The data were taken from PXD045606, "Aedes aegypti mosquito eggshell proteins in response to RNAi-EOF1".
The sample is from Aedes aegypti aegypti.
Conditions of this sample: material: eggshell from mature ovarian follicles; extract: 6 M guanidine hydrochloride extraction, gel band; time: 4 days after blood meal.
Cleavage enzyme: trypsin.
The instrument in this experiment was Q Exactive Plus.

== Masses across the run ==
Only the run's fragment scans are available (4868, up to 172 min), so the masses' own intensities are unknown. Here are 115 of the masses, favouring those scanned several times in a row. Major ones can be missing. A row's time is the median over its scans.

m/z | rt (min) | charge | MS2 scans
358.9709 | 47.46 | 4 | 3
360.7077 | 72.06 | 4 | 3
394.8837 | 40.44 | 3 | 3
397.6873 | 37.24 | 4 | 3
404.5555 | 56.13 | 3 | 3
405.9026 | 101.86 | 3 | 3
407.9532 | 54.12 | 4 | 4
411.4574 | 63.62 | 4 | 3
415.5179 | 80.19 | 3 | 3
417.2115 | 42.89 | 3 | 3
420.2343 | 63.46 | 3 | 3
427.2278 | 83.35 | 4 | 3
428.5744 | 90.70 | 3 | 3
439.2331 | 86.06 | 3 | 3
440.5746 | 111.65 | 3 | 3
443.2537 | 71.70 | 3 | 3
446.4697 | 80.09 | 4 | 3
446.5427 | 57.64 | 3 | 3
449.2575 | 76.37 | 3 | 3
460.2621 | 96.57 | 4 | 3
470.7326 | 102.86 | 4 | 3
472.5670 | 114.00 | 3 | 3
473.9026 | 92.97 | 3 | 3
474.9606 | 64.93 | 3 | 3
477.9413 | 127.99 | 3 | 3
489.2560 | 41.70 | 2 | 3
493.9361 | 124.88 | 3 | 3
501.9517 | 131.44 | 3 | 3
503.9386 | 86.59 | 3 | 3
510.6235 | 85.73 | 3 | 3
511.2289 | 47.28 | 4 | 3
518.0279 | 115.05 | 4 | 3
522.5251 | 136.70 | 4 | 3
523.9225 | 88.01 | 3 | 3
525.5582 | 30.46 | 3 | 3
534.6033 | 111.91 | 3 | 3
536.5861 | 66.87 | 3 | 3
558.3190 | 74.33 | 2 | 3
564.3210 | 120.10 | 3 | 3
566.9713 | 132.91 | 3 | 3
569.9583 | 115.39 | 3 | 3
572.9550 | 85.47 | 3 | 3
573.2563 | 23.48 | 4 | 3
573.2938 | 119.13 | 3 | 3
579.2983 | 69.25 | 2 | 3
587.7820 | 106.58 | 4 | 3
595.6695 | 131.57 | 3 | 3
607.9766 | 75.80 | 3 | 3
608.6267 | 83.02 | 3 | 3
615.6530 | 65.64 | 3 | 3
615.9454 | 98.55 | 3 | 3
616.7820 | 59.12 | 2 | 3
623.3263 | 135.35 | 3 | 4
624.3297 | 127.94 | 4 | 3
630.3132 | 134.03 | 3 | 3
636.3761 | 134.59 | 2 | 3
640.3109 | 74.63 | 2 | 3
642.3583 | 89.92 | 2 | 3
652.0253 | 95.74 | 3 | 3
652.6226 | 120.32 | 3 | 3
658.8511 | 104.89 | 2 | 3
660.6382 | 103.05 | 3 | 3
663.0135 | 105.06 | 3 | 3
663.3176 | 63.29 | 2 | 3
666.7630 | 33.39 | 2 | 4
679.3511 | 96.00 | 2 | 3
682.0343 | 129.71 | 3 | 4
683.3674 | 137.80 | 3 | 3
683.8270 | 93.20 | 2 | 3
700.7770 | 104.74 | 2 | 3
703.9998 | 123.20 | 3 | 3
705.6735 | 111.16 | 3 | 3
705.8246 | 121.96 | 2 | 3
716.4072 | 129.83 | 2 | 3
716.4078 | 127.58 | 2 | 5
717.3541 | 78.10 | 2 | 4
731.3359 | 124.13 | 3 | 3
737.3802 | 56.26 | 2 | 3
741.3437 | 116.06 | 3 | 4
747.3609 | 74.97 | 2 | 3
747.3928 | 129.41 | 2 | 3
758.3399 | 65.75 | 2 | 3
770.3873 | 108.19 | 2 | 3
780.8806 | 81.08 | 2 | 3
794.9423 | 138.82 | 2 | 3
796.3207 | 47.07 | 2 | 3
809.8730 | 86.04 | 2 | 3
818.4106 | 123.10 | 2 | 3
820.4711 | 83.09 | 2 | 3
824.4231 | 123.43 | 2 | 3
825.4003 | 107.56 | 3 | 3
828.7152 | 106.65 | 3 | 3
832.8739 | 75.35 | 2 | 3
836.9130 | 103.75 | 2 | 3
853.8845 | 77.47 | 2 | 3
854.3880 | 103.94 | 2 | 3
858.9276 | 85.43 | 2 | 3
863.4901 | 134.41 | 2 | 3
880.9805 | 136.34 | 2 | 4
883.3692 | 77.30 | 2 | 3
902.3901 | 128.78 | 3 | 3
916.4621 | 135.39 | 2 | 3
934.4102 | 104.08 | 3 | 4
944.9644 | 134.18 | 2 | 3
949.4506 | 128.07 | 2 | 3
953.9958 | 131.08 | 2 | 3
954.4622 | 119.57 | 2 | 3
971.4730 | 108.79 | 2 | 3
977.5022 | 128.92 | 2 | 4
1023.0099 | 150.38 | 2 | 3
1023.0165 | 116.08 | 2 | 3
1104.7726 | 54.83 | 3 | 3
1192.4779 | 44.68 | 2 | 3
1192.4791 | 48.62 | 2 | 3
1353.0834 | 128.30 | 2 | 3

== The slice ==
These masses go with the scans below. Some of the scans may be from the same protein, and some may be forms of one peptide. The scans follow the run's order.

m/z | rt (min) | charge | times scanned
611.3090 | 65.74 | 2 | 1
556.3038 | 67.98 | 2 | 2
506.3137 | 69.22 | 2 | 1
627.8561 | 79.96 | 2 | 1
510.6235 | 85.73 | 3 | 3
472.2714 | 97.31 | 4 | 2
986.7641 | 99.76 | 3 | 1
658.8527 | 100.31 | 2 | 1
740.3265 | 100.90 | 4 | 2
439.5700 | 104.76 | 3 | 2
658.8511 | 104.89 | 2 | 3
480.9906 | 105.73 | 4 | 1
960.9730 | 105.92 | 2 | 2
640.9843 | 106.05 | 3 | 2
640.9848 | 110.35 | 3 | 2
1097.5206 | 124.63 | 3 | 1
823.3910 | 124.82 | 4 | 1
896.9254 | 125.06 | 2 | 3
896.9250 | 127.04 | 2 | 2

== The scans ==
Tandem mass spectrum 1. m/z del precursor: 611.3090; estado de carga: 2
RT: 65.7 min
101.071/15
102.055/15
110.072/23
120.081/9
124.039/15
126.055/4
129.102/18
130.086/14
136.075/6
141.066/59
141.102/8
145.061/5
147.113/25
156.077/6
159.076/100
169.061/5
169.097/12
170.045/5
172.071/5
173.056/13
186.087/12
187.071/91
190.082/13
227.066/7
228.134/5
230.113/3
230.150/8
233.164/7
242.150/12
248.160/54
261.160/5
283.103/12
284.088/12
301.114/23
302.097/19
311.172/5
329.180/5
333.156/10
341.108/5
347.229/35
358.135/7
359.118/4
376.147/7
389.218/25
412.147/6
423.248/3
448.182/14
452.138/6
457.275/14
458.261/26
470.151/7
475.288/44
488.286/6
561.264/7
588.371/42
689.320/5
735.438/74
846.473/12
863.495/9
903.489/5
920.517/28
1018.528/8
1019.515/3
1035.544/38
Peak labels:
147.113,y1+
248.160,y2+
347.229,y3+
475.288,y4+
588.371,y5+
735.438,y6+
863.495,y7+
920.517,y8+
1035.544,y9+
187.071,b2+
302.097,b3+
359.118,b4+
129.102,y1-H2O+
130.086,y1-NH3+
230.150,y2-H2O+
457.275,y4-H2O+
458.261,y4-NH3+
846.473,y7-NH3+
423.248,y7-H2O++
903.489,y8-NH3+
1018.528,y9-NH3+
169.061,b2-H2O+
284.088,b3-H2O+
341.108,b4-H2O+
470.151,b5-NH3+
159.076,a2+
145.061,internal DG-CO
173.056,internal DG
186.087,internal GQ
228.134,internal QV
233.164,internal FI-CO
242.150,internal IQ
261.160,internal FI
301.114,internal DGQ
311.172,internal QVT-H2O
329.180,internal QVT
333.156,internal GQF
389.218,internal QFI
448.182,internal DGQF
488.286,internal FIQV
101.071,immonium Q
102.055,immonium E
120.081,immonium F
First choice: GEDGQFIQVTK
Confidence in the match: 0.99

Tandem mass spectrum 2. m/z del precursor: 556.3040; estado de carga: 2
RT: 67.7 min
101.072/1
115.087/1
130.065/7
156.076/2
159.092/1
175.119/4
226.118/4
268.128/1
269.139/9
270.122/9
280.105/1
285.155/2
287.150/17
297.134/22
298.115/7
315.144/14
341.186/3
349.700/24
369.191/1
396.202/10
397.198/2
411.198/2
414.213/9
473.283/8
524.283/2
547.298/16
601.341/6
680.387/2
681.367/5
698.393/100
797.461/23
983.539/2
Peak labels:
175.119,y1+
473.283,y4+
601.341,y5+
698.393,y6+
349.700,y6++
797.461,y7+
983.539,y8+
315.144,b2+
414.213,b3+
681.367,y6-NH3+
341.186,y6-NH3++
297.134,b2-H2O+
298.115,b2-NH3+
396.202,b3-H2O+
101.072,a1+
287.150,a2+
547.298,precursor-H2O++
226.118,internal PQ
411.198,internal PQGQ
524.283,internal PQGQL
159.092,immonium W
First choice: QWVPQGQLR
Confidence in the match: 0.99

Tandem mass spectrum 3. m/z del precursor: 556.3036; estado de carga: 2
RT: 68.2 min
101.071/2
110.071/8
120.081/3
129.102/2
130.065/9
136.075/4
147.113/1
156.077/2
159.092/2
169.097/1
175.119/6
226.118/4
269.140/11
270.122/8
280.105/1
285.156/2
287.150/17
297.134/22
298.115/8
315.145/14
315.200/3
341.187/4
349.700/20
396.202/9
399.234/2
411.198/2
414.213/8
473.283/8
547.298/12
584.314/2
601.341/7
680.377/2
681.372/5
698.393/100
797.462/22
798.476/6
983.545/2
Same precursor as scan 2. Recurring here: scan 2's b3+, y1+, y4+, y5+, y6+, y6++, y7+ and y8+.
Peak labels:
175.119,y1+
473.283,y4+
601.341,y5+
698.393,y6+
349.700,y6++
797.462,y7+
399.234,y7++
983.545,y8+
315.145,b2+
414.213,b3+
584.314,y5-NH3+
681.372,y6-NH3+
341.187,y6-NH3++
297.134,b2-H2O+
298.115,b2-NH3+
396.202,b3-H2O+
101.071,a1+
287.150,a2+
547.298,precursor-H2O++
226.118,internal PQ
411.198,internal PQGQ
159.092,immonium W
First choice: QWVPQGQLR
Confidence in the match: 0.99

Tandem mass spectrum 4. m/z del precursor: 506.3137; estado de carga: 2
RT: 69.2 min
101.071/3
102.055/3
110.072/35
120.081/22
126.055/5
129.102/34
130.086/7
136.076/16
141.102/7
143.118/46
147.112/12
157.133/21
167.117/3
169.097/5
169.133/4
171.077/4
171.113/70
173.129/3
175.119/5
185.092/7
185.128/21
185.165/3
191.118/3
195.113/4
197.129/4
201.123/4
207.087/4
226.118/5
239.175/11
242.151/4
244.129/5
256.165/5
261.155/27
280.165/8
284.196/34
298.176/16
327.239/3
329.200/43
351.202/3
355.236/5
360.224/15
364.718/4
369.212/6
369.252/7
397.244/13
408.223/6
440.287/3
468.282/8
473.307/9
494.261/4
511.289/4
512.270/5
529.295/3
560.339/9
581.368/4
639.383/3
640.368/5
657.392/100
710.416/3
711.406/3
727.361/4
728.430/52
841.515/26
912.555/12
Peak labels:
147.112,y1+
261.155,y2+
360.224,y3+
473.307,y4+
560.339,y5+
657.392,y6+
329.200,y6++
728.430,y7+
364.718,y7++
841.515,y8+
912.555,y9+
171.113,b2+
284.196,b3+
355.236,b4+
129.102,y1-H2O+
130.086,y1-NH3+
244.129,y2-NH3+
639.383,y6-H2O+
640.368,y6-NH3+
710.416,y7-H2O+
711.406,y7-NH3+
143.118,a2+
327.239,a4+
141.102,internal AP-CO
157.133,internal AI-CO
169.097,internal AP
173.129,internal SL-CO
185.092,internal PS
185.128,internal AI
201.123,internal SL
256.165,internal AIA
280.165,internal PSL-H2O
298.176,internal PSL
369.212,internal IAPS
397.244,internal PSLV
511.289,internal PSLVN
First choice: VAIAPSLVNK
Confidence in the match: 0.99

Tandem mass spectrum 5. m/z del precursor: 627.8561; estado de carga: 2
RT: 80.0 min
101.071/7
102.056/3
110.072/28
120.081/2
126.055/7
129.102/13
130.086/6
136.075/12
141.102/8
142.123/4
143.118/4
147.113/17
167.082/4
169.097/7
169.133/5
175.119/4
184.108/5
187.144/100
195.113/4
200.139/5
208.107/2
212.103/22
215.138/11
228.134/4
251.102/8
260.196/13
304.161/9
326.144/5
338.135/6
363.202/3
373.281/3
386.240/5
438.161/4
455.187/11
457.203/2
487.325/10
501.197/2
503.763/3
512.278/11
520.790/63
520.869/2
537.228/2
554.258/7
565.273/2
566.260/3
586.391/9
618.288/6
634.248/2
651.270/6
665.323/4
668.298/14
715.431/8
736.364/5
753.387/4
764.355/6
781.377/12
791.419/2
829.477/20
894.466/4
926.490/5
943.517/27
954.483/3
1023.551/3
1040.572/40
Peak labels:
147.113,y1+
260.196,y2+
373.281,y3+
487.325,y4+
586.391,y5+
715.431,y6+
829.477,y7+
943.517,y8+
1040.572,y9+
520.790,y9++
215.138,b2+
129.102,y1-H2O+
130.086,y1-NH3+
926.490,y8-NH3+
1023.551,y9-NH3+
512.278,y9-NH3++
187.144,a2+
184.108,internal PN-CO
200.139,internal NI-CO
212.103,internal PN
228.134,internal NI
326.144,internal PNN
455.187,internal PNNE
457.203,internal NNEV
554.258,internal PNNEV
668.298,internal PNNEVN
102.056,immonium E
First choice: TIPNNEVNILK
Confidence in the match: 0.99

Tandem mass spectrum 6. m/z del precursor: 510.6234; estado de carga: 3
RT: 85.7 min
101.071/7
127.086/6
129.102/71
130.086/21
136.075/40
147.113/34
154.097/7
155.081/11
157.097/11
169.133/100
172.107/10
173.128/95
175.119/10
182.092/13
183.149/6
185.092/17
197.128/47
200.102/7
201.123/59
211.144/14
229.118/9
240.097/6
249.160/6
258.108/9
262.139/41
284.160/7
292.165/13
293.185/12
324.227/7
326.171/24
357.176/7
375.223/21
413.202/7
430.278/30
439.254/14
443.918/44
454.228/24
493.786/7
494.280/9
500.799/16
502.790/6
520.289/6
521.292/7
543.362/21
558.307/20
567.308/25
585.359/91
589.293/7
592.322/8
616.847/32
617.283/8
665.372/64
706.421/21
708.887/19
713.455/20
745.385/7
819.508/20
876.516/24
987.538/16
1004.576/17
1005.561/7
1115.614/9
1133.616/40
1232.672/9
Peak labels:
147.113,y1+
262.139,y2+
375.223,y3+
585.359,y5+
293.185,y5++
713.455,y6+
876.516,y7+
1004.576,y8+
502.790,y8++
1133.616,y9+
567.308,y9++
616.847,y10++
665.372,y11++
443.918,y11+++
708.887,y12++
201.123,b2+
129.102,y1-H2O+
130.086,y1-NH3+
493.786,y8-H2O++
494.280,y8-NH3++
1115.614,y9-H2O+
558.307,y9-H2O++
173.128,a2+
157.097,internal SP-CO
169.133,internal PV-CO
183.149,internal PL-CO
185.092,internal SP
197.128,internal PV
211.144,internal PL
229.118,internal VE
240.097,internal EQ-H2O
258.108,internal EQ
284.160,internal SPV
292.165,internal YK
324.227,internal PLL
326.171,internal PVE
357.176,internal VEQ
413.202,internal SPVE
439.254,internal PLLD
454.228,internal PVEQ
745.385,internal PVEQYK
101.071,immonium Q
136.075,immonium Y
First choice: ISPVEQYKPLLDK
Confidence in the match: 0.99

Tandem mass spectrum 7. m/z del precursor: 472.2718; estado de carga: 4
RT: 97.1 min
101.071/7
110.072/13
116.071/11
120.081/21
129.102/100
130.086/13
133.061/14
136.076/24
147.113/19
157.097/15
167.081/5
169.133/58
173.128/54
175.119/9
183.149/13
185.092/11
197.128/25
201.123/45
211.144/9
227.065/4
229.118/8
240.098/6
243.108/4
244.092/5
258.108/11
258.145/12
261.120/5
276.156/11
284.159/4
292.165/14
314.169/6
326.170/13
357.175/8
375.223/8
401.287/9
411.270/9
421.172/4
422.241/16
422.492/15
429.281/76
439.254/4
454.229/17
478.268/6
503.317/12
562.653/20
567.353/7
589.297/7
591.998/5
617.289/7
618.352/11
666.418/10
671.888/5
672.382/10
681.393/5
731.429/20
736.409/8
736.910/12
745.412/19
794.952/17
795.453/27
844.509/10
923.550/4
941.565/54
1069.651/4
Against scan 6, the neutral mass is about 356.21 Da heavier. The peaks in common include scan 6's b2+ and y1+. Moved by the same mass, divided by the ion's charge: scan 6's y2+ to 618.352 (y5+ here), y3+ to 731.429 (y6+ here), y5+ to 941.565 (y8+ here), y6+ to 1069.651 (y9+ here), y9++ to 745.412 (y12++ here).
Peak labels:
147.113,y1+
276.156,y2+
375.223,y3+
503.317,y4+
618.352,y5+
731.429,y6+
844.509,y7+
941.565,y8+
1069.651,y9+
745.412,y12++
794.952,y13++
562.653,y14+++
422.241,y14++++
201.123,b2+
129.102,y1-H2O+
130.086,y1-NH3+
258.145,y2-H2O+
923.550,y8-H2O+
671.888,y11-H2O++
672.382,y11-NH3++
736.409,y12-H2O++
736.910,y12-NH3++
173.128,a2+
284.159,internal SPV
326.170,internal PVE
357.175,internal VEQ
421.172,internal EQY
439.254,internal PLLD
454.229,internal PVEQ
617.289,internal PVEQY
666.418,internal PLLDKV
101.071,immonium Q
136.076,immonium Y
422.492,y14++++ isotope
795.453,y13++ isotope
First choice: ISPVEQYKPLLDKVEK
Confidence in the match: 0.99

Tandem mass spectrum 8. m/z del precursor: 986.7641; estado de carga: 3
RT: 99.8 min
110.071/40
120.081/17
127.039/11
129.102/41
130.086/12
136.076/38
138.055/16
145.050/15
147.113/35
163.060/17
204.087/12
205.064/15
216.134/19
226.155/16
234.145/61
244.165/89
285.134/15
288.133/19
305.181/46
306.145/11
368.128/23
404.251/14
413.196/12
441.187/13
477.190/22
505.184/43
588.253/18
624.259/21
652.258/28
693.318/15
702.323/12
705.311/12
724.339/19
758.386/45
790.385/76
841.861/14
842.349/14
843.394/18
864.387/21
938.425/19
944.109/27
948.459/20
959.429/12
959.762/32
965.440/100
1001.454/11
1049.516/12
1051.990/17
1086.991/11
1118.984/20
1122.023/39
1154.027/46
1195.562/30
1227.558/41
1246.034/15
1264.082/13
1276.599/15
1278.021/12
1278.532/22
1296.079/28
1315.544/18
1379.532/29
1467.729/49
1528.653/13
Peak labels:
147.113,y1+
234.145,y2+
305.181,y3+
404.251,y4+
1276.599,y12+
790.385,y14++
1001.454,y18++
1051.990,y19++
1154.027,y21++
1227.558,y22++
1296.079,y23++
205.064,b2+
368.128,b3+
505.184,b4+
652.258,b5+
1379.532,b12+
841.861,b14++
1118.984,b19++
1278.021,b22++
129.102,y1-H2O+
130.086,y1-NH3+
216.134,y2-H2O+
705.311,y7-NH3+
758.386,y14-CH4SO++
1122.023,y21-CH4SO++
1195.562,y22-CH4SO++
1264.082,y23-CH4SO++
441.187,b4-CH4SO+
588.253,b5-CH4SO+
1315.544,b12-CH4SO+
477.190,a4+
624.259,a5+
965.440,precursor-CH4SO+++
285.134,internal HF
288.133,internal GFT-H2O
306.145,internal GFT
110.071,immonium H
120.081,immonium F
136.076,immonium Y
1278.532,b22++ isotope
First choice: M[Oxidation]GYHFGFTGYSDFRPNTNQM[Oxidation]GNVASK
Confidence in the match: 0.99

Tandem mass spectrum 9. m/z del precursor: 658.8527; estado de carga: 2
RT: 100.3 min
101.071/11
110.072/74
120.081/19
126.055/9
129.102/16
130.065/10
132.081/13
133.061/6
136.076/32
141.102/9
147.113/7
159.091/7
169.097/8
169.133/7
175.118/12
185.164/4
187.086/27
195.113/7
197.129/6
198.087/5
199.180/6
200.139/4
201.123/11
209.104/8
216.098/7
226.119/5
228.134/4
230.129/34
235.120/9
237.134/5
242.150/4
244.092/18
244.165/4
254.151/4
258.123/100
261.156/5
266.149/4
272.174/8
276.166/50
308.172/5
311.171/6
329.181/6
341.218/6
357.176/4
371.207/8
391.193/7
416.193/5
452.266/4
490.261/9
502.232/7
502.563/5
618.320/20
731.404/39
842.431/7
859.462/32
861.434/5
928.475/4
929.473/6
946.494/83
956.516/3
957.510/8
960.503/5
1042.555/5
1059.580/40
Peak labels:
175.118,y1+
276.166,y2+
391.193,y3+
490.261,y4+
618.320,y5+
731.404,y6+
859.462,y7+
946.494,y8+
1059.580,y9+
258.123,b2+
371.207,b3+
842.431,y7-NH3+
928.475,y8-H2O+
929.473,y8-NH3+
1042.555,y9-NH3+
230.129,a2+
198.087,internal SQ-H2O
200.139,internal QV-CO
201.123,internal IS
216.098,internal SQ
228.134,internal QV
242.150,internal QL
311.171,internal ISQ-H2O
329.181,internal ISQ
341.218,internal LQV
101.071,immonium Q
159.091,immonium W
First choice: AWISQLQVDTR
Confidence in the match: 0.99

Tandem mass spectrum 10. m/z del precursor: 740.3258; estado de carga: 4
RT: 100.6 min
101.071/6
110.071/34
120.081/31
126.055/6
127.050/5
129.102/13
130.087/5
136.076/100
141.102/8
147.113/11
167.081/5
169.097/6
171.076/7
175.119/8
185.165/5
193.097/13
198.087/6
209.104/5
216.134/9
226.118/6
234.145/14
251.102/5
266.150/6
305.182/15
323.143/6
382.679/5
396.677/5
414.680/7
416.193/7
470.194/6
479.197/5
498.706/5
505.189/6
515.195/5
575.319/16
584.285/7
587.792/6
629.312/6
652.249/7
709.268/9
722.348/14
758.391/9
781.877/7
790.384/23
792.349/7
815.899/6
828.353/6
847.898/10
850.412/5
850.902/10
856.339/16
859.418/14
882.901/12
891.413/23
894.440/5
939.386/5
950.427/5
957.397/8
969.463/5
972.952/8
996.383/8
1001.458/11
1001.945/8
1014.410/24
Same neutral mass as scan 8, in a different charge state. Shared peaks include that scan's b4+, b5+, y1+, y2+, y3+, y14++ and y18++.
Peak labels:
147.113,y1+
234.145,y2+
305.182,y3+
575.319,y6+
722.348,y7+
850.412,y8+
790.384,y14++
847.898,y15++
891.413,y16++
972.952,y17++
1001.458,y18++
505.189,b4+
652.249,b5+
709.268,b6+
856.339,b7+
957.397,b8+
479.197,b8++
1014.410,b9+
129.102,y1-H2O+
130.087,y1-NH3+
216.134,y2-H2O+
758.391,y14-CH4SO++
781.877,y14-NH3++
815.899,y15-CH4SO++
859.418,y16-CH4SO++
882.901,y16-NH3++
969.463,y18-CH4SO++
792.349,b7-CH4SO+
939.386,b8-H2O+
470.194,b8-H2O++
498.706,b9-H2O++
828.353,a7+
251.102,internal YS
101.071,immonium Q
110.071,immonium H
120.081,immonium F
136.076,immonium Y
First choice: M[Oxidation]GYHFGFTGYSDFRPNTNQM[Oxidation]GNVASK
Confidence in the match: 0.99

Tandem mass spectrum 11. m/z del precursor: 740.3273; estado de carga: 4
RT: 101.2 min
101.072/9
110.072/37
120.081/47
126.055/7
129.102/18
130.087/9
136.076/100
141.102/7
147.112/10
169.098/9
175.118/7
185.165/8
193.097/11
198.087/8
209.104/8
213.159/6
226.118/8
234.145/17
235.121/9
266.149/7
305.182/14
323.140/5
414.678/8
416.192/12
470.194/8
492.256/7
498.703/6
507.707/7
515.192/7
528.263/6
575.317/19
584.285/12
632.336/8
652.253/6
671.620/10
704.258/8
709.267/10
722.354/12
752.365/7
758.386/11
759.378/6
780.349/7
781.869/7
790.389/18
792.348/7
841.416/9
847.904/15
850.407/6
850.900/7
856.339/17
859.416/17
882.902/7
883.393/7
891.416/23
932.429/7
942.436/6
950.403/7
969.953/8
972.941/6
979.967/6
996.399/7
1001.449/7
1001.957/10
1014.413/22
The same precursor as scan 10. The peaks in common include that scan's y6+, y7+, y8+, y14++, y15++, y16++, y17++ and y18++.
Peak labels:
147.112,y1+
234.145,y2+
305.182,y3+
575.317,y6+
722.354,y7+
850.407,y8+
790.389,y14++
847.904,y15++
891.416,y16++
972.941,y17++
1001.449,y18++
652.253,b5+
709.267,b6+
856.339,b7+
1014.413,b9+
507.707,b9++
129.102,y1-H2O+
130.087,y1-NH3+
758.386,y14-CH4SO++
781.869,y14-NH3++
859.416,y16-CH4SO++
882.902,y16-NH3++
792.348,b7-CH4SO+
470.194,b8-H2O++
996.399,b9-H2O+
498.703,b9-H2O++
101.072,immonium Q
110.072,immonium H
120.081,immonium F
136.076,immonium Y
1001.957,y18++ isotope
First choice: M[Oxidation]GYHFGFTGYSDFRPNTNQM[Oxidation]GNVASK
Confidence in the match: 0.99

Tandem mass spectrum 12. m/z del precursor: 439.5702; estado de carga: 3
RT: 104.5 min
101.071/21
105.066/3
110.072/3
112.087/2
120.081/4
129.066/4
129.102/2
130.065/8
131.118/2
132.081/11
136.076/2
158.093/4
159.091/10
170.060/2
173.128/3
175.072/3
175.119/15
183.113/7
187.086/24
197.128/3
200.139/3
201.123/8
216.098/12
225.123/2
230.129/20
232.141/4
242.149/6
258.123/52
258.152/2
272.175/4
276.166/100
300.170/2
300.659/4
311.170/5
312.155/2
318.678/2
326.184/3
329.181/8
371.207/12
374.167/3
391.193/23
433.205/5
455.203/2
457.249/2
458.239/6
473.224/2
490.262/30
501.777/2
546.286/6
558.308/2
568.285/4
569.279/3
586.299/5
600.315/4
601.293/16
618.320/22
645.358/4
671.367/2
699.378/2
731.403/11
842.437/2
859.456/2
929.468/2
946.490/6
The same neutral mass as scan 9, at another charge, but 4 min later. Recurring here: scan 9's y1+, y2+, y3+, y4+, y5+, y6+, y7+ and y8+.
Peak labels:
175.119,y1+
276.166,y2+
391.193,y3+
490.262,y4+
618.320,y5+
731.403,y6+
859.456,y7+
946.490,y8+
258.123,b2+
371.207,b3+
458.239,b4+
586.299,b5+
699.378,b6+
158.093,y1-NH3+
374.167,y3-NH3+
601.293,y5-NH3+
300.659,y5-H2O++
842.437,y7-NH3+
929.468,y8-NH3+
568.285,b5-H2O+
230.129,a2+
173.128,internal IS-CO
183.113,internal IS-H2O
201.123,internal IS
216.098,internal SQ
242.149,internal QL
272.175,internal WI-CO
300.170,internal WI
311.170,internal ISQ-H2O
329.181,internal ISQ
101.071,immonium Q
112.087,immonium R-NH3
159.091,immonium W
First choice: AWISQLQVDTR
Confidence in the match: 0.99

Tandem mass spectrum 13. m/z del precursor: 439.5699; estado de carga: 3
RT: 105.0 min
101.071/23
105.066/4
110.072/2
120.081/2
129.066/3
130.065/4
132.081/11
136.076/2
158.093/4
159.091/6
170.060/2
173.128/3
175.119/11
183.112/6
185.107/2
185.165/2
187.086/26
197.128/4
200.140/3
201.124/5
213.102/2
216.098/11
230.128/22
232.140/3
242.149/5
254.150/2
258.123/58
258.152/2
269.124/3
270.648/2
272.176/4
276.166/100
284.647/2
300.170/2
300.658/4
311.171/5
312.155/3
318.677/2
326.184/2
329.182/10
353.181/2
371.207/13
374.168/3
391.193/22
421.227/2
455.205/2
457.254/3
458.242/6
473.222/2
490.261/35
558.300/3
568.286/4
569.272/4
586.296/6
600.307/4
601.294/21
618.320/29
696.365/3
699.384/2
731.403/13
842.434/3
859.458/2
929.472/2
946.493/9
Same precursor as scan 12. Recurring here: that scan's y1+, y2+, y3+, y4+, y5+, y6+, y7+ and y8+.
Peak labels:
175.119,y1+
276.166,y2+
391.193,y3+
490.261,y4+
618.320,y5+
731.403,y6+
859.458,y7+
946.493,y8+
258.123,b2+
371.207,b3+
458.242,b4+
586.296,b5+
699.384,b6+
158.093,y1-NH3+
374.168,y3-NH3+
600.307,y5-H2O+
601.294,y5-NH3+
300.658,y5-H2O++
842.434,y7-NH3+
421.227,y7-H2O++
929.472,y8-NH3+
568.286,b5-H2O+
569.272,b5-NH3+
230.128,a2+
558.300,a5+
173.128,internal IS-CO
183.112,internal IS-H2O
201.124,internal IS
216.098,internal SQ
242.149,internal QL
272.176,internal WI-CO
300.170,internal WI
311.171,internal ISQ-H2O
329.182,internal ISQ
101.071,immonium Q
159.091,immonium W
First choice: AWISQLQVDTR
Confidence in the match: 0.99

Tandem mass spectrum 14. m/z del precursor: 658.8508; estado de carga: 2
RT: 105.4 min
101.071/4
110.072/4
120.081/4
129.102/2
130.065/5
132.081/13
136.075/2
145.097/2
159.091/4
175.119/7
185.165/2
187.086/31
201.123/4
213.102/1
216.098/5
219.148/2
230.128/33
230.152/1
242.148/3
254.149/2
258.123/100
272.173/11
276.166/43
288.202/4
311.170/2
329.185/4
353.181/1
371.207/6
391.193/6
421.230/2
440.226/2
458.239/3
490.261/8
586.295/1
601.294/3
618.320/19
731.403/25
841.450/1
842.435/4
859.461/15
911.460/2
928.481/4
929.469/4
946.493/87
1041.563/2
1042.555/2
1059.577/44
The same neutral mass as scan 13, in a different charge state and at about the same time. Shared peaks include that scan's y1+, y2+, y3+, y4+, y5+, y6+, y7+ and y8+.
Peak labels:
175.119,y1+
276.166,y2+
391.193,y3+
490.261,y4+
618.320,y5+
731.403,y6+
859.461,y7+
946.493,y8+
1059.577,y9+
258.123,b2+
371.207,b3+
458.239,b4+
586.295,b5+
601.294,y5-NH3+
841.450,y7-H2O+
842.435,y7-NH3+
421.230,y7-H2O++
928.481,y8-H2O+
929.469,y8-NH3+
1041.563,y9-H2O+
1042.555,y9-NH3+
440.226,b4-H2O+
230.128,a2+
201.123,internal IS
216.098,internal SQ
242.148,internal QL
101.071,immonium Q
159.091,immonium W
First choice: AWISQLQVDTR
Confidence in the match: 0.99

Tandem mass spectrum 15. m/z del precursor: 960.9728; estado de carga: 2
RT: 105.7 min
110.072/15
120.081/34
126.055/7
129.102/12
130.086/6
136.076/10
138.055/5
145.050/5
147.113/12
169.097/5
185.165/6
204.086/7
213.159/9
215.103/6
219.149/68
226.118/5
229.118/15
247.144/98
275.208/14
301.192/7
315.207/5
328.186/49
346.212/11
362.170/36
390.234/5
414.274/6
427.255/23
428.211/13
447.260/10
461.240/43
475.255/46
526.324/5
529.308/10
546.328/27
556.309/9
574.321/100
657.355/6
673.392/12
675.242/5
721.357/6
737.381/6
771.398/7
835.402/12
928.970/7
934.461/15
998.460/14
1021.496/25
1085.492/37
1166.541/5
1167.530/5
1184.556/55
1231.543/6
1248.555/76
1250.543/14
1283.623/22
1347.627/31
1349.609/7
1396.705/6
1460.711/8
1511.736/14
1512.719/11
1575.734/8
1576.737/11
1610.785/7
Peak labels:
147.113,y1+
275.208,y2+
390.234,y3+
721.357,y6+
835.402,y7+
998.460,y8+
1085.492,y9+
1248.555,y10+
1460.711,y12+
1575.734,y13+
247.144,b2+
346.212,b3+
461.240,b4+
574.321,b5+
673.392,b6+
1347.627,b11+
129.102,y1-H2O+
130.086,y1-NH3+
657.355,y6-CH4SO+
771.398,y7-CH4SO+
934.461,y8-CH4SO+
1021.496,y9-CH4SO+
1184.556,y10-CH4SO+
1283.623,y11-CH4SO+
1396.705,y12-CH4SO+
1511.736,y13-CH4SO+
556.309,b5-H2O+
219.149,a2+
546.328,a5+
928.970,precursor-CH4SO++
185.165,internal LV-CO
213.159,internal LV
215.103,internal VD
229.118,internal DL
328.186,internal VDL
362.170,internal FVD
427.255,internal VDLV
428.211,internal PSDK
475.255,internal FVDL
120.081,immonium F
136.076,immonium Y
1576.737,y13+ isotope
First choice: VFVDLVYSYNM[Oxidation]PSDKK
Confidence in the match: 0.99

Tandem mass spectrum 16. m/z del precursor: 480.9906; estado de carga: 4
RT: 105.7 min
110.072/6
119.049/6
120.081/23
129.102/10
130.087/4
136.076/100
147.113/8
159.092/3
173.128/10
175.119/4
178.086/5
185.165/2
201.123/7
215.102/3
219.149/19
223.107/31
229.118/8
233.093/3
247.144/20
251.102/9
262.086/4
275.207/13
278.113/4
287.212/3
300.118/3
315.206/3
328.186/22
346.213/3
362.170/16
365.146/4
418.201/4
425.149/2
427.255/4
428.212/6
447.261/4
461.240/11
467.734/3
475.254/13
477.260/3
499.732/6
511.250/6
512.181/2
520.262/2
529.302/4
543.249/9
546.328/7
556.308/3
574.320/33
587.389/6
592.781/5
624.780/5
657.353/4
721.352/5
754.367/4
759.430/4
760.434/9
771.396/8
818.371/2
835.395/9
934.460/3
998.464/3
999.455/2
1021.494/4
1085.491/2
The same neutral mass as scan 15, at another charge and at about the same time. The peaks in common include scan 15's b4+, b5+, y1+, y2+, y6+, y7+, y8+ and y9+.
Peak labels:
147.113,y1+
275.207,y2+
477.260,y4+
721.352,y6+
835.395,y7+
418.201,y7++
998.464,y8+
499.732,y8++
1085.491,y9+
543.249,y9++
624.780,y10++
247.144,b2+
346.213,b3+
461.240,b4+
574.320,b5+
129.102,y1-H2O+
130.087,y1-NH3+
657.353,y6-CH4SO+
771.396,y7-CH4SO+
818.371,y7-NH3+
934.460,y8-CH4SO+
467.734,y8-CH4SO++
1021.494,y9-CH4SO+
511.250,y9-CH4SO++
592.781,y10-CH4SO++
556.308,b5-H2O+
219.149,a2+
546.328,a5+
201.123,internal DL-CO
215.102,internal VD
223.107,internal YS-CO
229.118,internal DL
233.093,internal YS-H2O
251.102,internal YS
262.086,internal NM[Oxidation]
278.113,internal YN
300.118,internal PSD
328.186,internal VDL
362.170,internal FVD
365.146,internal SYN
425.149,internal YNM[Oxidation]
427.255,internal VDLV
428.212,internal PSDK
475.254,internal FVDL
512.181,internal SYNM[Oxidation]
120.081,immonium F
136.076,immonium Y
First choice: VFVDLVYSYNM[Oxidation]PSDKK
Confidence in the match: 0.99

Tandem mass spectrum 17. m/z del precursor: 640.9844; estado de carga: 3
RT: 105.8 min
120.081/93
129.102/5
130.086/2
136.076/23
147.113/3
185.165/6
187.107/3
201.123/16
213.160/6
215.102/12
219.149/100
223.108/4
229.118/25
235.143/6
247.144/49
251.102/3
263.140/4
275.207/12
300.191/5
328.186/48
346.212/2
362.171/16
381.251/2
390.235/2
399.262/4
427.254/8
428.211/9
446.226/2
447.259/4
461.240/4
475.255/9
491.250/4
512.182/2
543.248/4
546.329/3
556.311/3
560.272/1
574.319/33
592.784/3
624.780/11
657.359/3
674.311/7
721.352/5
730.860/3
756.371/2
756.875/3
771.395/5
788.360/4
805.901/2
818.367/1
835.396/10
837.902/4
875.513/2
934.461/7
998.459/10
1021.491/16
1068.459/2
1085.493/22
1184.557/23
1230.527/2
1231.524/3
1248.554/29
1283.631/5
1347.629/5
Same neutral mass as scan 15, in a different charge state and at about the same time. Recurring here: that scan's y1+, y2+, y3+, y6+, y7+, y8+, y9+ and y10+.
Peak labels:
147.113,y1+
275.207,y2+
390.235,y3+
721.352,y6+
835.396,y7+
998.459,y8+
1085.493,y9+
543.248,y9++
1248.554,y10+
624.780,y10++
674.311,y11++
730.860,y12++
837.902,y14++
247.144,b2+
346.212,b3+
461.240,b4+
574.319,b5+
1347.629,b11+
129.102,y1-H2O+
130.086,y1-NH3+
187.107,y3-NH3++
657.359,y6-CH4SO+
771.395,y7-CH4SO+
818.367,y7-NH3+
934.461,y8-CH4SO+
1021.491,y9-CH4SO+
1068.459,y9-NH3+
1184.557,y10-CH4SO+
1231.524,y10-NH3+
592.784,y10-CH4SO++
1283.631,y11-CH4SO+
805.901,y14-CH4SO++
556.311,b5-H2O+
219.149,a2+
546.329,a5+
185.165,internal LV-CO
201.123,internal DL-CO
213.160,internal LV
215.102,internal VD
223.108,internal YS-CO
229.118,internal DL
235.143,internal VY-CO
251.102,internal YS
263.140,internal VY
328.186,internal VDL
362.171,internal FVD
427.254,internal VDLV
428.211,internal PSDK
475.255,internal FVDL
491.250,internal DLVY
512.182,internal SYNM[Oxidation]
120.081,immonium F
136.076,immonium Y
First choice: VFVDLVYSYNM[Oxidation]PSDKK
Confidence in the match: 0.99

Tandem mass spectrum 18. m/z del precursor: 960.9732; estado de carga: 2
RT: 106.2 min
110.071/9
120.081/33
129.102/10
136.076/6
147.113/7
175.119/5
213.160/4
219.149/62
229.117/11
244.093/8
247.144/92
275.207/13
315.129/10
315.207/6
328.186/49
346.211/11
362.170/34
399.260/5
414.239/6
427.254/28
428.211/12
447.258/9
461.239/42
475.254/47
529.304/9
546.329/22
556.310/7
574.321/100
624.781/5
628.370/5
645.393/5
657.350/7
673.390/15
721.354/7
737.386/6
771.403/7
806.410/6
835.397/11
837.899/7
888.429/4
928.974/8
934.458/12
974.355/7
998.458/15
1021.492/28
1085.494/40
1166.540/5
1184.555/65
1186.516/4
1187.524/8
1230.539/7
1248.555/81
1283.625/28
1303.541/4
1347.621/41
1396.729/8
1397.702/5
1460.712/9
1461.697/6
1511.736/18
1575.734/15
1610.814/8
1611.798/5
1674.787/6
The same neutral mass as scan 17, in a different charge state and at about the same time. The peaks in common include that scan's y2+, y6+, y7+, y8+, y9+, y10+, y10++ and y14++.
Peak labels:
147.113,y1+
275.207,y2+
721.354,y6+
835.397,y7+
998.458,y8+
1085.494,y9+
1248.555,y10+
624.781,y10++
1460.712,y12+
1575.734,y13+
1674.787,y14+
837.899,y14++
247.144,b2+
346.211,b3+
461.239,b4+
574.321,b5+
673.390,b6+
1347.621,b11+
129.102,y1-H2O+
771.403,y7-CH4SO+
934.458,y8-CH4SO+
1021.492,y9-CH4SO+
1184.555,y10-CH4SO+
1230.539,y10-H2O+
1283.625,y11-CH4SO+
1511.736,y13-CH4SO+
1610.814,y14-CH4SO+
556.310,b5-H2O+
219.149,a2+
546.329,a5+
645.393,a6+
928.974,precursor-CH4SO++
213.160,internal LV
229.117,internal DL
328.186,internal VDL
362.170,internal FVD
427.254,internal VDLV
428.211,internal PSDK
475.254,internal FVDL
120.081,immonium F
136.076,immonium Y
First choice: VFVDLVYSYNM[Oxidation]PSDKK
Confidence in the match: 0.99

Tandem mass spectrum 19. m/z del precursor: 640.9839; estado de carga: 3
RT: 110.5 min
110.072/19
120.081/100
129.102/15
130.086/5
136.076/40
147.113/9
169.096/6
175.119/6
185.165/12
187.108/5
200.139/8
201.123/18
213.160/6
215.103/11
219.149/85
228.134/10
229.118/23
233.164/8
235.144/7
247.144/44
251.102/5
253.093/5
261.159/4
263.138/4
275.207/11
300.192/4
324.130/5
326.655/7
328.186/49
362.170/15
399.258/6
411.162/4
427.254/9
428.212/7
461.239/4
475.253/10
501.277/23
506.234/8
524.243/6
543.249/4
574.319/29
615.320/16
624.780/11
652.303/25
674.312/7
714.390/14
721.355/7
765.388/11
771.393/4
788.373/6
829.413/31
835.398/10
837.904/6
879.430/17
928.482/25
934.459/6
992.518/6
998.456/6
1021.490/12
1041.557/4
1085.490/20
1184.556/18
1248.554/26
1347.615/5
The same neutral mass as scan 15, in a different charge state, but 5 min later. Shared peaks include that scan's b11+, y1+, y2+, y6+, y7+, y8+, y9+ and y10+.
Peak labels:
147.113,y1+
275.207,y2+
721.355,y6+
835.398,y7+
998.456,y8+
1085.490,y9+
543.249,y9++
1248.554,y10+
624.780,y10++
674.312,y11++
788.373,y13++
837.904,y14++
247.144,b2+
461.239,b4+
574.319,b5+
1347.615,b11+
129.102,y1-H2O+
130.086,y1-NH3+
187.108,y3-NH3++
771.393,y7-CH4SO+
934.459,y8-CH4SO+
1021.490,y9-CH4SO+
1184.556,y10-CH4SO+
219.149,a2+
185.165,internal LV-CO
201.123,internal DL-CO
213.160,internal LV
215.103,internal VD
229.118,internal DL
235.144,internal VY-CO
251.102,internal YS
263.138,internal VY
328.186,internal VDL
362.170,internal FVD
427.254,internal VDLV
428.212,internal PSDK
475.253,internal FVDL
120.081,immonium F
136.076,immonium Y
First choice: VFVDLVYSYNM[Oxidation]PSDKK
Confidence in the match: 0.99

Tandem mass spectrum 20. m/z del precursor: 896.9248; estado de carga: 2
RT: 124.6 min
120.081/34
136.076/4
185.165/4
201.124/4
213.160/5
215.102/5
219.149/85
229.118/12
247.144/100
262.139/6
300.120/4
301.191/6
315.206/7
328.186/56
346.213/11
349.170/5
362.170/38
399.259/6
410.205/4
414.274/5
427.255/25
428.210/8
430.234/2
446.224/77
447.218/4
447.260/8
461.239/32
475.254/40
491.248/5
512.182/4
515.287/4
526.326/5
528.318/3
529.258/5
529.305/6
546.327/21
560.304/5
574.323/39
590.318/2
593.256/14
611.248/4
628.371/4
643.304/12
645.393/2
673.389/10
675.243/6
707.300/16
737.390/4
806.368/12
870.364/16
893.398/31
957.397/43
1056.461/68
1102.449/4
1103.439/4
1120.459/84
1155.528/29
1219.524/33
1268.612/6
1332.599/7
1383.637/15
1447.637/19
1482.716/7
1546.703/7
Relative to scan 19, the neutral mass is about 128.09 Da lighter. Shared peaks include that scan's b2+, b4+ and b5+. Shifted by that mass: that scan's y6+ to 593.256 (y5+ here), y7+ to 707.300 (y6+ here), y8+ to 870.364 (y7+ here), y9+ to 957.397 (y8+ here), y10+ to 1120.459 (y9+ here).
Peak labels:
262.139,y2+
349.170,y3+
446.224,y4+
593.256,y5+
707.300,y6+
870.364,y7+
957.397,y8+
1120.459,y9+
1219.524,y10+
1332.599,y11+
1447.637,y12+
1546.703,y13+
247.144,b2+
346.213,b3+
461.239,b4+
574.323,b5+
673.389,b6+
428.210,y4-H2O+
529.258,y5-CH4SO+
643.304,y6-CH4SO+
806.368,y7-CH4SO+
893.398,y8-CH4SO+
1056.461,y9-CH4SO+
1102.449,y9-H2O+
1103.439,y9-NH3+
1155.528,y10-CH4SO+
1268.612,y11-CH4SO+
1383.637,y12-CH4SO+
1482.716,y13-CH4SO+
219.149,a2+
546.327,a5+
645.393,a6+
185.165,internal LV-CO
201.124,internal DL-CO
213.160,internal LV
215.102,internal VD
229.118,internal DL
300.120,internal PSD
328.186,internal VDL
362.170,internal FVD
427.255,internal VDLV
475.254,internal FVDL
491.248,internal DLVY
512.182,internal SYNM[Oxidation]
120.081,immonium F
136.076,immonium Y
First choice: VFVDLVYSYNM[Oxidation]PSDK
Confidence in the match: 0.99

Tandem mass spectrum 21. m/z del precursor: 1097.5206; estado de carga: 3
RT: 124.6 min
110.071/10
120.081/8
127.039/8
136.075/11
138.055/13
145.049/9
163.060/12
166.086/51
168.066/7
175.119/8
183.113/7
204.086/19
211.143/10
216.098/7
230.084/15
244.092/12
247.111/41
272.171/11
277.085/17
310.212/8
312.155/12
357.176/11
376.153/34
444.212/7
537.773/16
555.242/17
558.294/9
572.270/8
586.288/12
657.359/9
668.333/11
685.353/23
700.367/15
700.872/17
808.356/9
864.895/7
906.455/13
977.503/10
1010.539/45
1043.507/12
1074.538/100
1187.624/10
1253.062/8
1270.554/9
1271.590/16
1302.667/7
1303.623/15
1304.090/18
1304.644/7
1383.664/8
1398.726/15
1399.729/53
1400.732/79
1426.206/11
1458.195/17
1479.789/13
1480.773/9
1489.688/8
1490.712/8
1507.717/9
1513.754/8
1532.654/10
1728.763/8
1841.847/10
Peak labels:
906.455,y7+
977.503,y8+
1074.538,y9+
537.773,y9++
1187.624,y10+
1253.062,y21++
1303.623,y22++
1458.195,y25++
247.111,b2+
376.153,b3+
586.288,b5+
685.353,b6+
1010.539,y9-CH4SO+
1426.206,y25-CH4SO++
183.113,b2-CH4SO+
312.155,b3-CH4SO+
558.294,a5+
657.359,a6+
310.212,internal PLV
110.071,immonium H
136.075,immonium Y
First choice: VM[Oxidation]EPLVTGEC[Carbamidomethyl]ETHYDVNLIPAYM[Oxidation]IQAHK
Confidence in the match: 0.90

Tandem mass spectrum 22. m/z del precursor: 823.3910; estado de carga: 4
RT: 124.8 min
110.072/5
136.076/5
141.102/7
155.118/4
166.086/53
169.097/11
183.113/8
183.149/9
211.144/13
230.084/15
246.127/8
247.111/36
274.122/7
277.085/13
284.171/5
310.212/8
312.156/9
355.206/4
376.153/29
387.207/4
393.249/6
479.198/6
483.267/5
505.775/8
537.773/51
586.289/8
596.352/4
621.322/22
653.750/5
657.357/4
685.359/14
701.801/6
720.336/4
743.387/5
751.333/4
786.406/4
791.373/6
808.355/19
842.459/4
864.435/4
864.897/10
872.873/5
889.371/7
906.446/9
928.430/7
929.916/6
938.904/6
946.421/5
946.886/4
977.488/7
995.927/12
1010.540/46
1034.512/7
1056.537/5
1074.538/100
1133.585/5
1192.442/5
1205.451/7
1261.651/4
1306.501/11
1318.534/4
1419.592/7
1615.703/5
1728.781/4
Same neutral mass as scan 21, in a different charge state and at about the same time. The peaks in common include that scan's b2+, b3+, b5+, b6+, y7+, y8+, y9+ and y9++.
Peak labels:
284.171,y2+
355.206,y3+
483.267,y4+
596.352,y5+
743.387,y6+
906.446,y7+
977.488,y8+
1074.538,y9+
537.773,y9++
247.111,b2+
376.153,b3+
586.289,b5+
685.359,b6+
786.406,b7+
889.371,b15++
938.904,b16++
995.927,b17++
1010.540,y9-CH4SO+
505.775,y9-CH4SO++
183.113,b2-CH4SO+
312.156,b3-CH4SO+
141.102,internal PA-CO
169.097,internal PA
183.149,internal PL-CO
211.144,internal PL
277.085,internal M[Oxidation]E
310.212,internal PLV
479.198,internal PAYM[Oxidation]
720.336,internal PAYM[Oxidation]IQ
110.072,immonium H
136.076,immonium Y
First choice: VM[Oxidation]EPLVTGEC[Carbamidomethyl]ETHYDVNLIPAYM[Oxidation]IQAHK
Confidence in the match: 0.99

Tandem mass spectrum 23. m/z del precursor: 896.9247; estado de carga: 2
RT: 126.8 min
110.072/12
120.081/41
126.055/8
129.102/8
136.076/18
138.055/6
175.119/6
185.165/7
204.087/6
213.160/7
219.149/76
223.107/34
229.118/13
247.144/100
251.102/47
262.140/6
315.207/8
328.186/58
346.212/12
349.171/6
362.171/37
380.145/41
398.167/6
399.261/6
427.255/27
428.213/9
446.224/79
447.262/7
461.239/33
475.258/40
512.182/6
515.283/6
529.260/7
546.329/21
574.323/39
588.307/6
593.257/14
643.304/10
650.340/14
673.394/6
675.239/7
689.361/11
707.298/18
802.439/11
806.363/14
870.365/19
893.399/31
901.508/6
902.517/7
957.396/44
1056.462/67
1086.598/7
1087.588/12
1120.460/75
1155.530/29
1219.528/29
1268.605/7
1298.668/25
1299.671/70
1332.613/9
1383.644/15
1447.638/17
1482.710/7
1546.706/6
The same precursor as scan 20, but 2 min later. Recurring here: scan 20's y6+, y7+, y8+, y9+, y10+, y11+, y12+ and y13+.
Peak labels:
262.140,y2+
349.171,y3+
446.224,y4+
593.257,y5+
707.298,y6+
870.365,y7+
957.396,y8+
1120.460,y9+
1219.528,y10+
1332.613,y11+
1447.638,y12+
1546.706,y13+
247.144,b2+
346.212,b3+
461.239,b4+
574.323,b5+
673.394,b6+
129.102,y1-H2O+
428.213,y4-H2O+
529.260,y5-CH4SO+
643.304,y6-CH4SO+
806.363,y7-CH4SO+
893.399,y8-CH4SO+
1056.462,y9-CH4SO+
1155.530,y10-CH4SO+
1268.605,y11-CH4SO+
1383.644,y12-CH4SO+
1482.710,y13-CH4SO+
219.149,a2+
546.329,a5+
185.165,internal LV-CO
213.160,internal LV
223.107,internal YS-CO
229.118,internal DL
251.102,internal YS
328.186,internal VDL
362.171,internal FVD
427.255,internal VDLV
512.182,internal SYNM[Oxidation]
120.081,immonium F
136.076,immonium Y
First choice: VFVDLVYSYNM[Oxidation]PSDK
Confidence in the match: 0.99

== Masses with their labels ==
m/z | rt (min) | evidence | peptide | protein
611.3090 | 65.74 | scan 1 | GEDGQFIQVTK | VGA1
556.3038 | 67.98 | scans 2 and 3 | QWVPQGQLR | VGA1
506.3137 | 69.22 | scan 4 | VAIAPSLVNK | VGA1
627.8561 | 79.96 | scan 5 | TIPNNEVNILK | VGA1
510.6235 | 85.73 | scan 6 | ISPVEQYKPLLDK | VGA1
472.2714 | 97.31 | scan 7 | ISPVEQYKPLLDKVEK | VGA1
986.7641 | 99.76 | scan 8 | M[Oxidation]GYHFGFTGYSDFRPNTNQM[Oxidation]GNVASK | VGA1
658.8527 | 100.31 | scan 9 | AWISQLQVDTR | VGA1
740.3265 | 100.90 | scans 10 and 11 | M[Oxidation]GYHFGFTGYSDFRPNTNQM[Oxidation]GNVASK | VGA1
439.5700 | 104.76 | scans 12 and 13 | AWISQLQVDTR | VGA1
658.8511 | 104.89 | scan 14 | AWISQLQVDTR | VGA1
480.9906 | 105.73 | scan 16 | VFVDLVYSYNM[Oxidation]PSDKK | VGA1
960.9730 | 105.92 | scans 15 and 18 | VFVDLVYSYNM[Oxidation]PSDKK | VGA1
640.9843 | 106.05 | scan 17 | VFVDLVYSYNM[Oxidation]PSDKK | VGA1
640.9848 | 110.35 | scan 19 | VFVDLVYSYNM[Oxidation]PSDKK | VGA1
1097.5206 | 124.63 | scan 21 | VM[Oxidation]EPLVTGEC[Carbamidomethyl]ETHYDVNLIPAYM[Oxidation]IQAHK | VGA1
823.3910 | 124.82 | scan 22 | VM[Oxidation]EPLVTGEC[Carbamidomethyl]ETHYDVNLIPAYM[Oxidation]IQAHK | VGA1
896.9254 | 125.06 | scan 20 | VFVDLVYSYNM[Oxidation]PSDK | VGA1
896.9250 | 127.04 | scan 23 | VFVDLVYSYNM[Oxidation]PSDK | VGA1

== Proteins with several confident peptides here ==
- Scans 1, 2, 3, 4, 5, 6, 7, 8, 9, 10, 11, 12, 13, 14, 15, 16, 17, 18, 19, 20, 21, 22 and 23: 11 peptides of Vitellogenin-A1 (VGA1, Q16927). These scans cover residues 218-239, 263-310, 321-346, 372-381, 413-428 and 467-482 of its 2169 residues.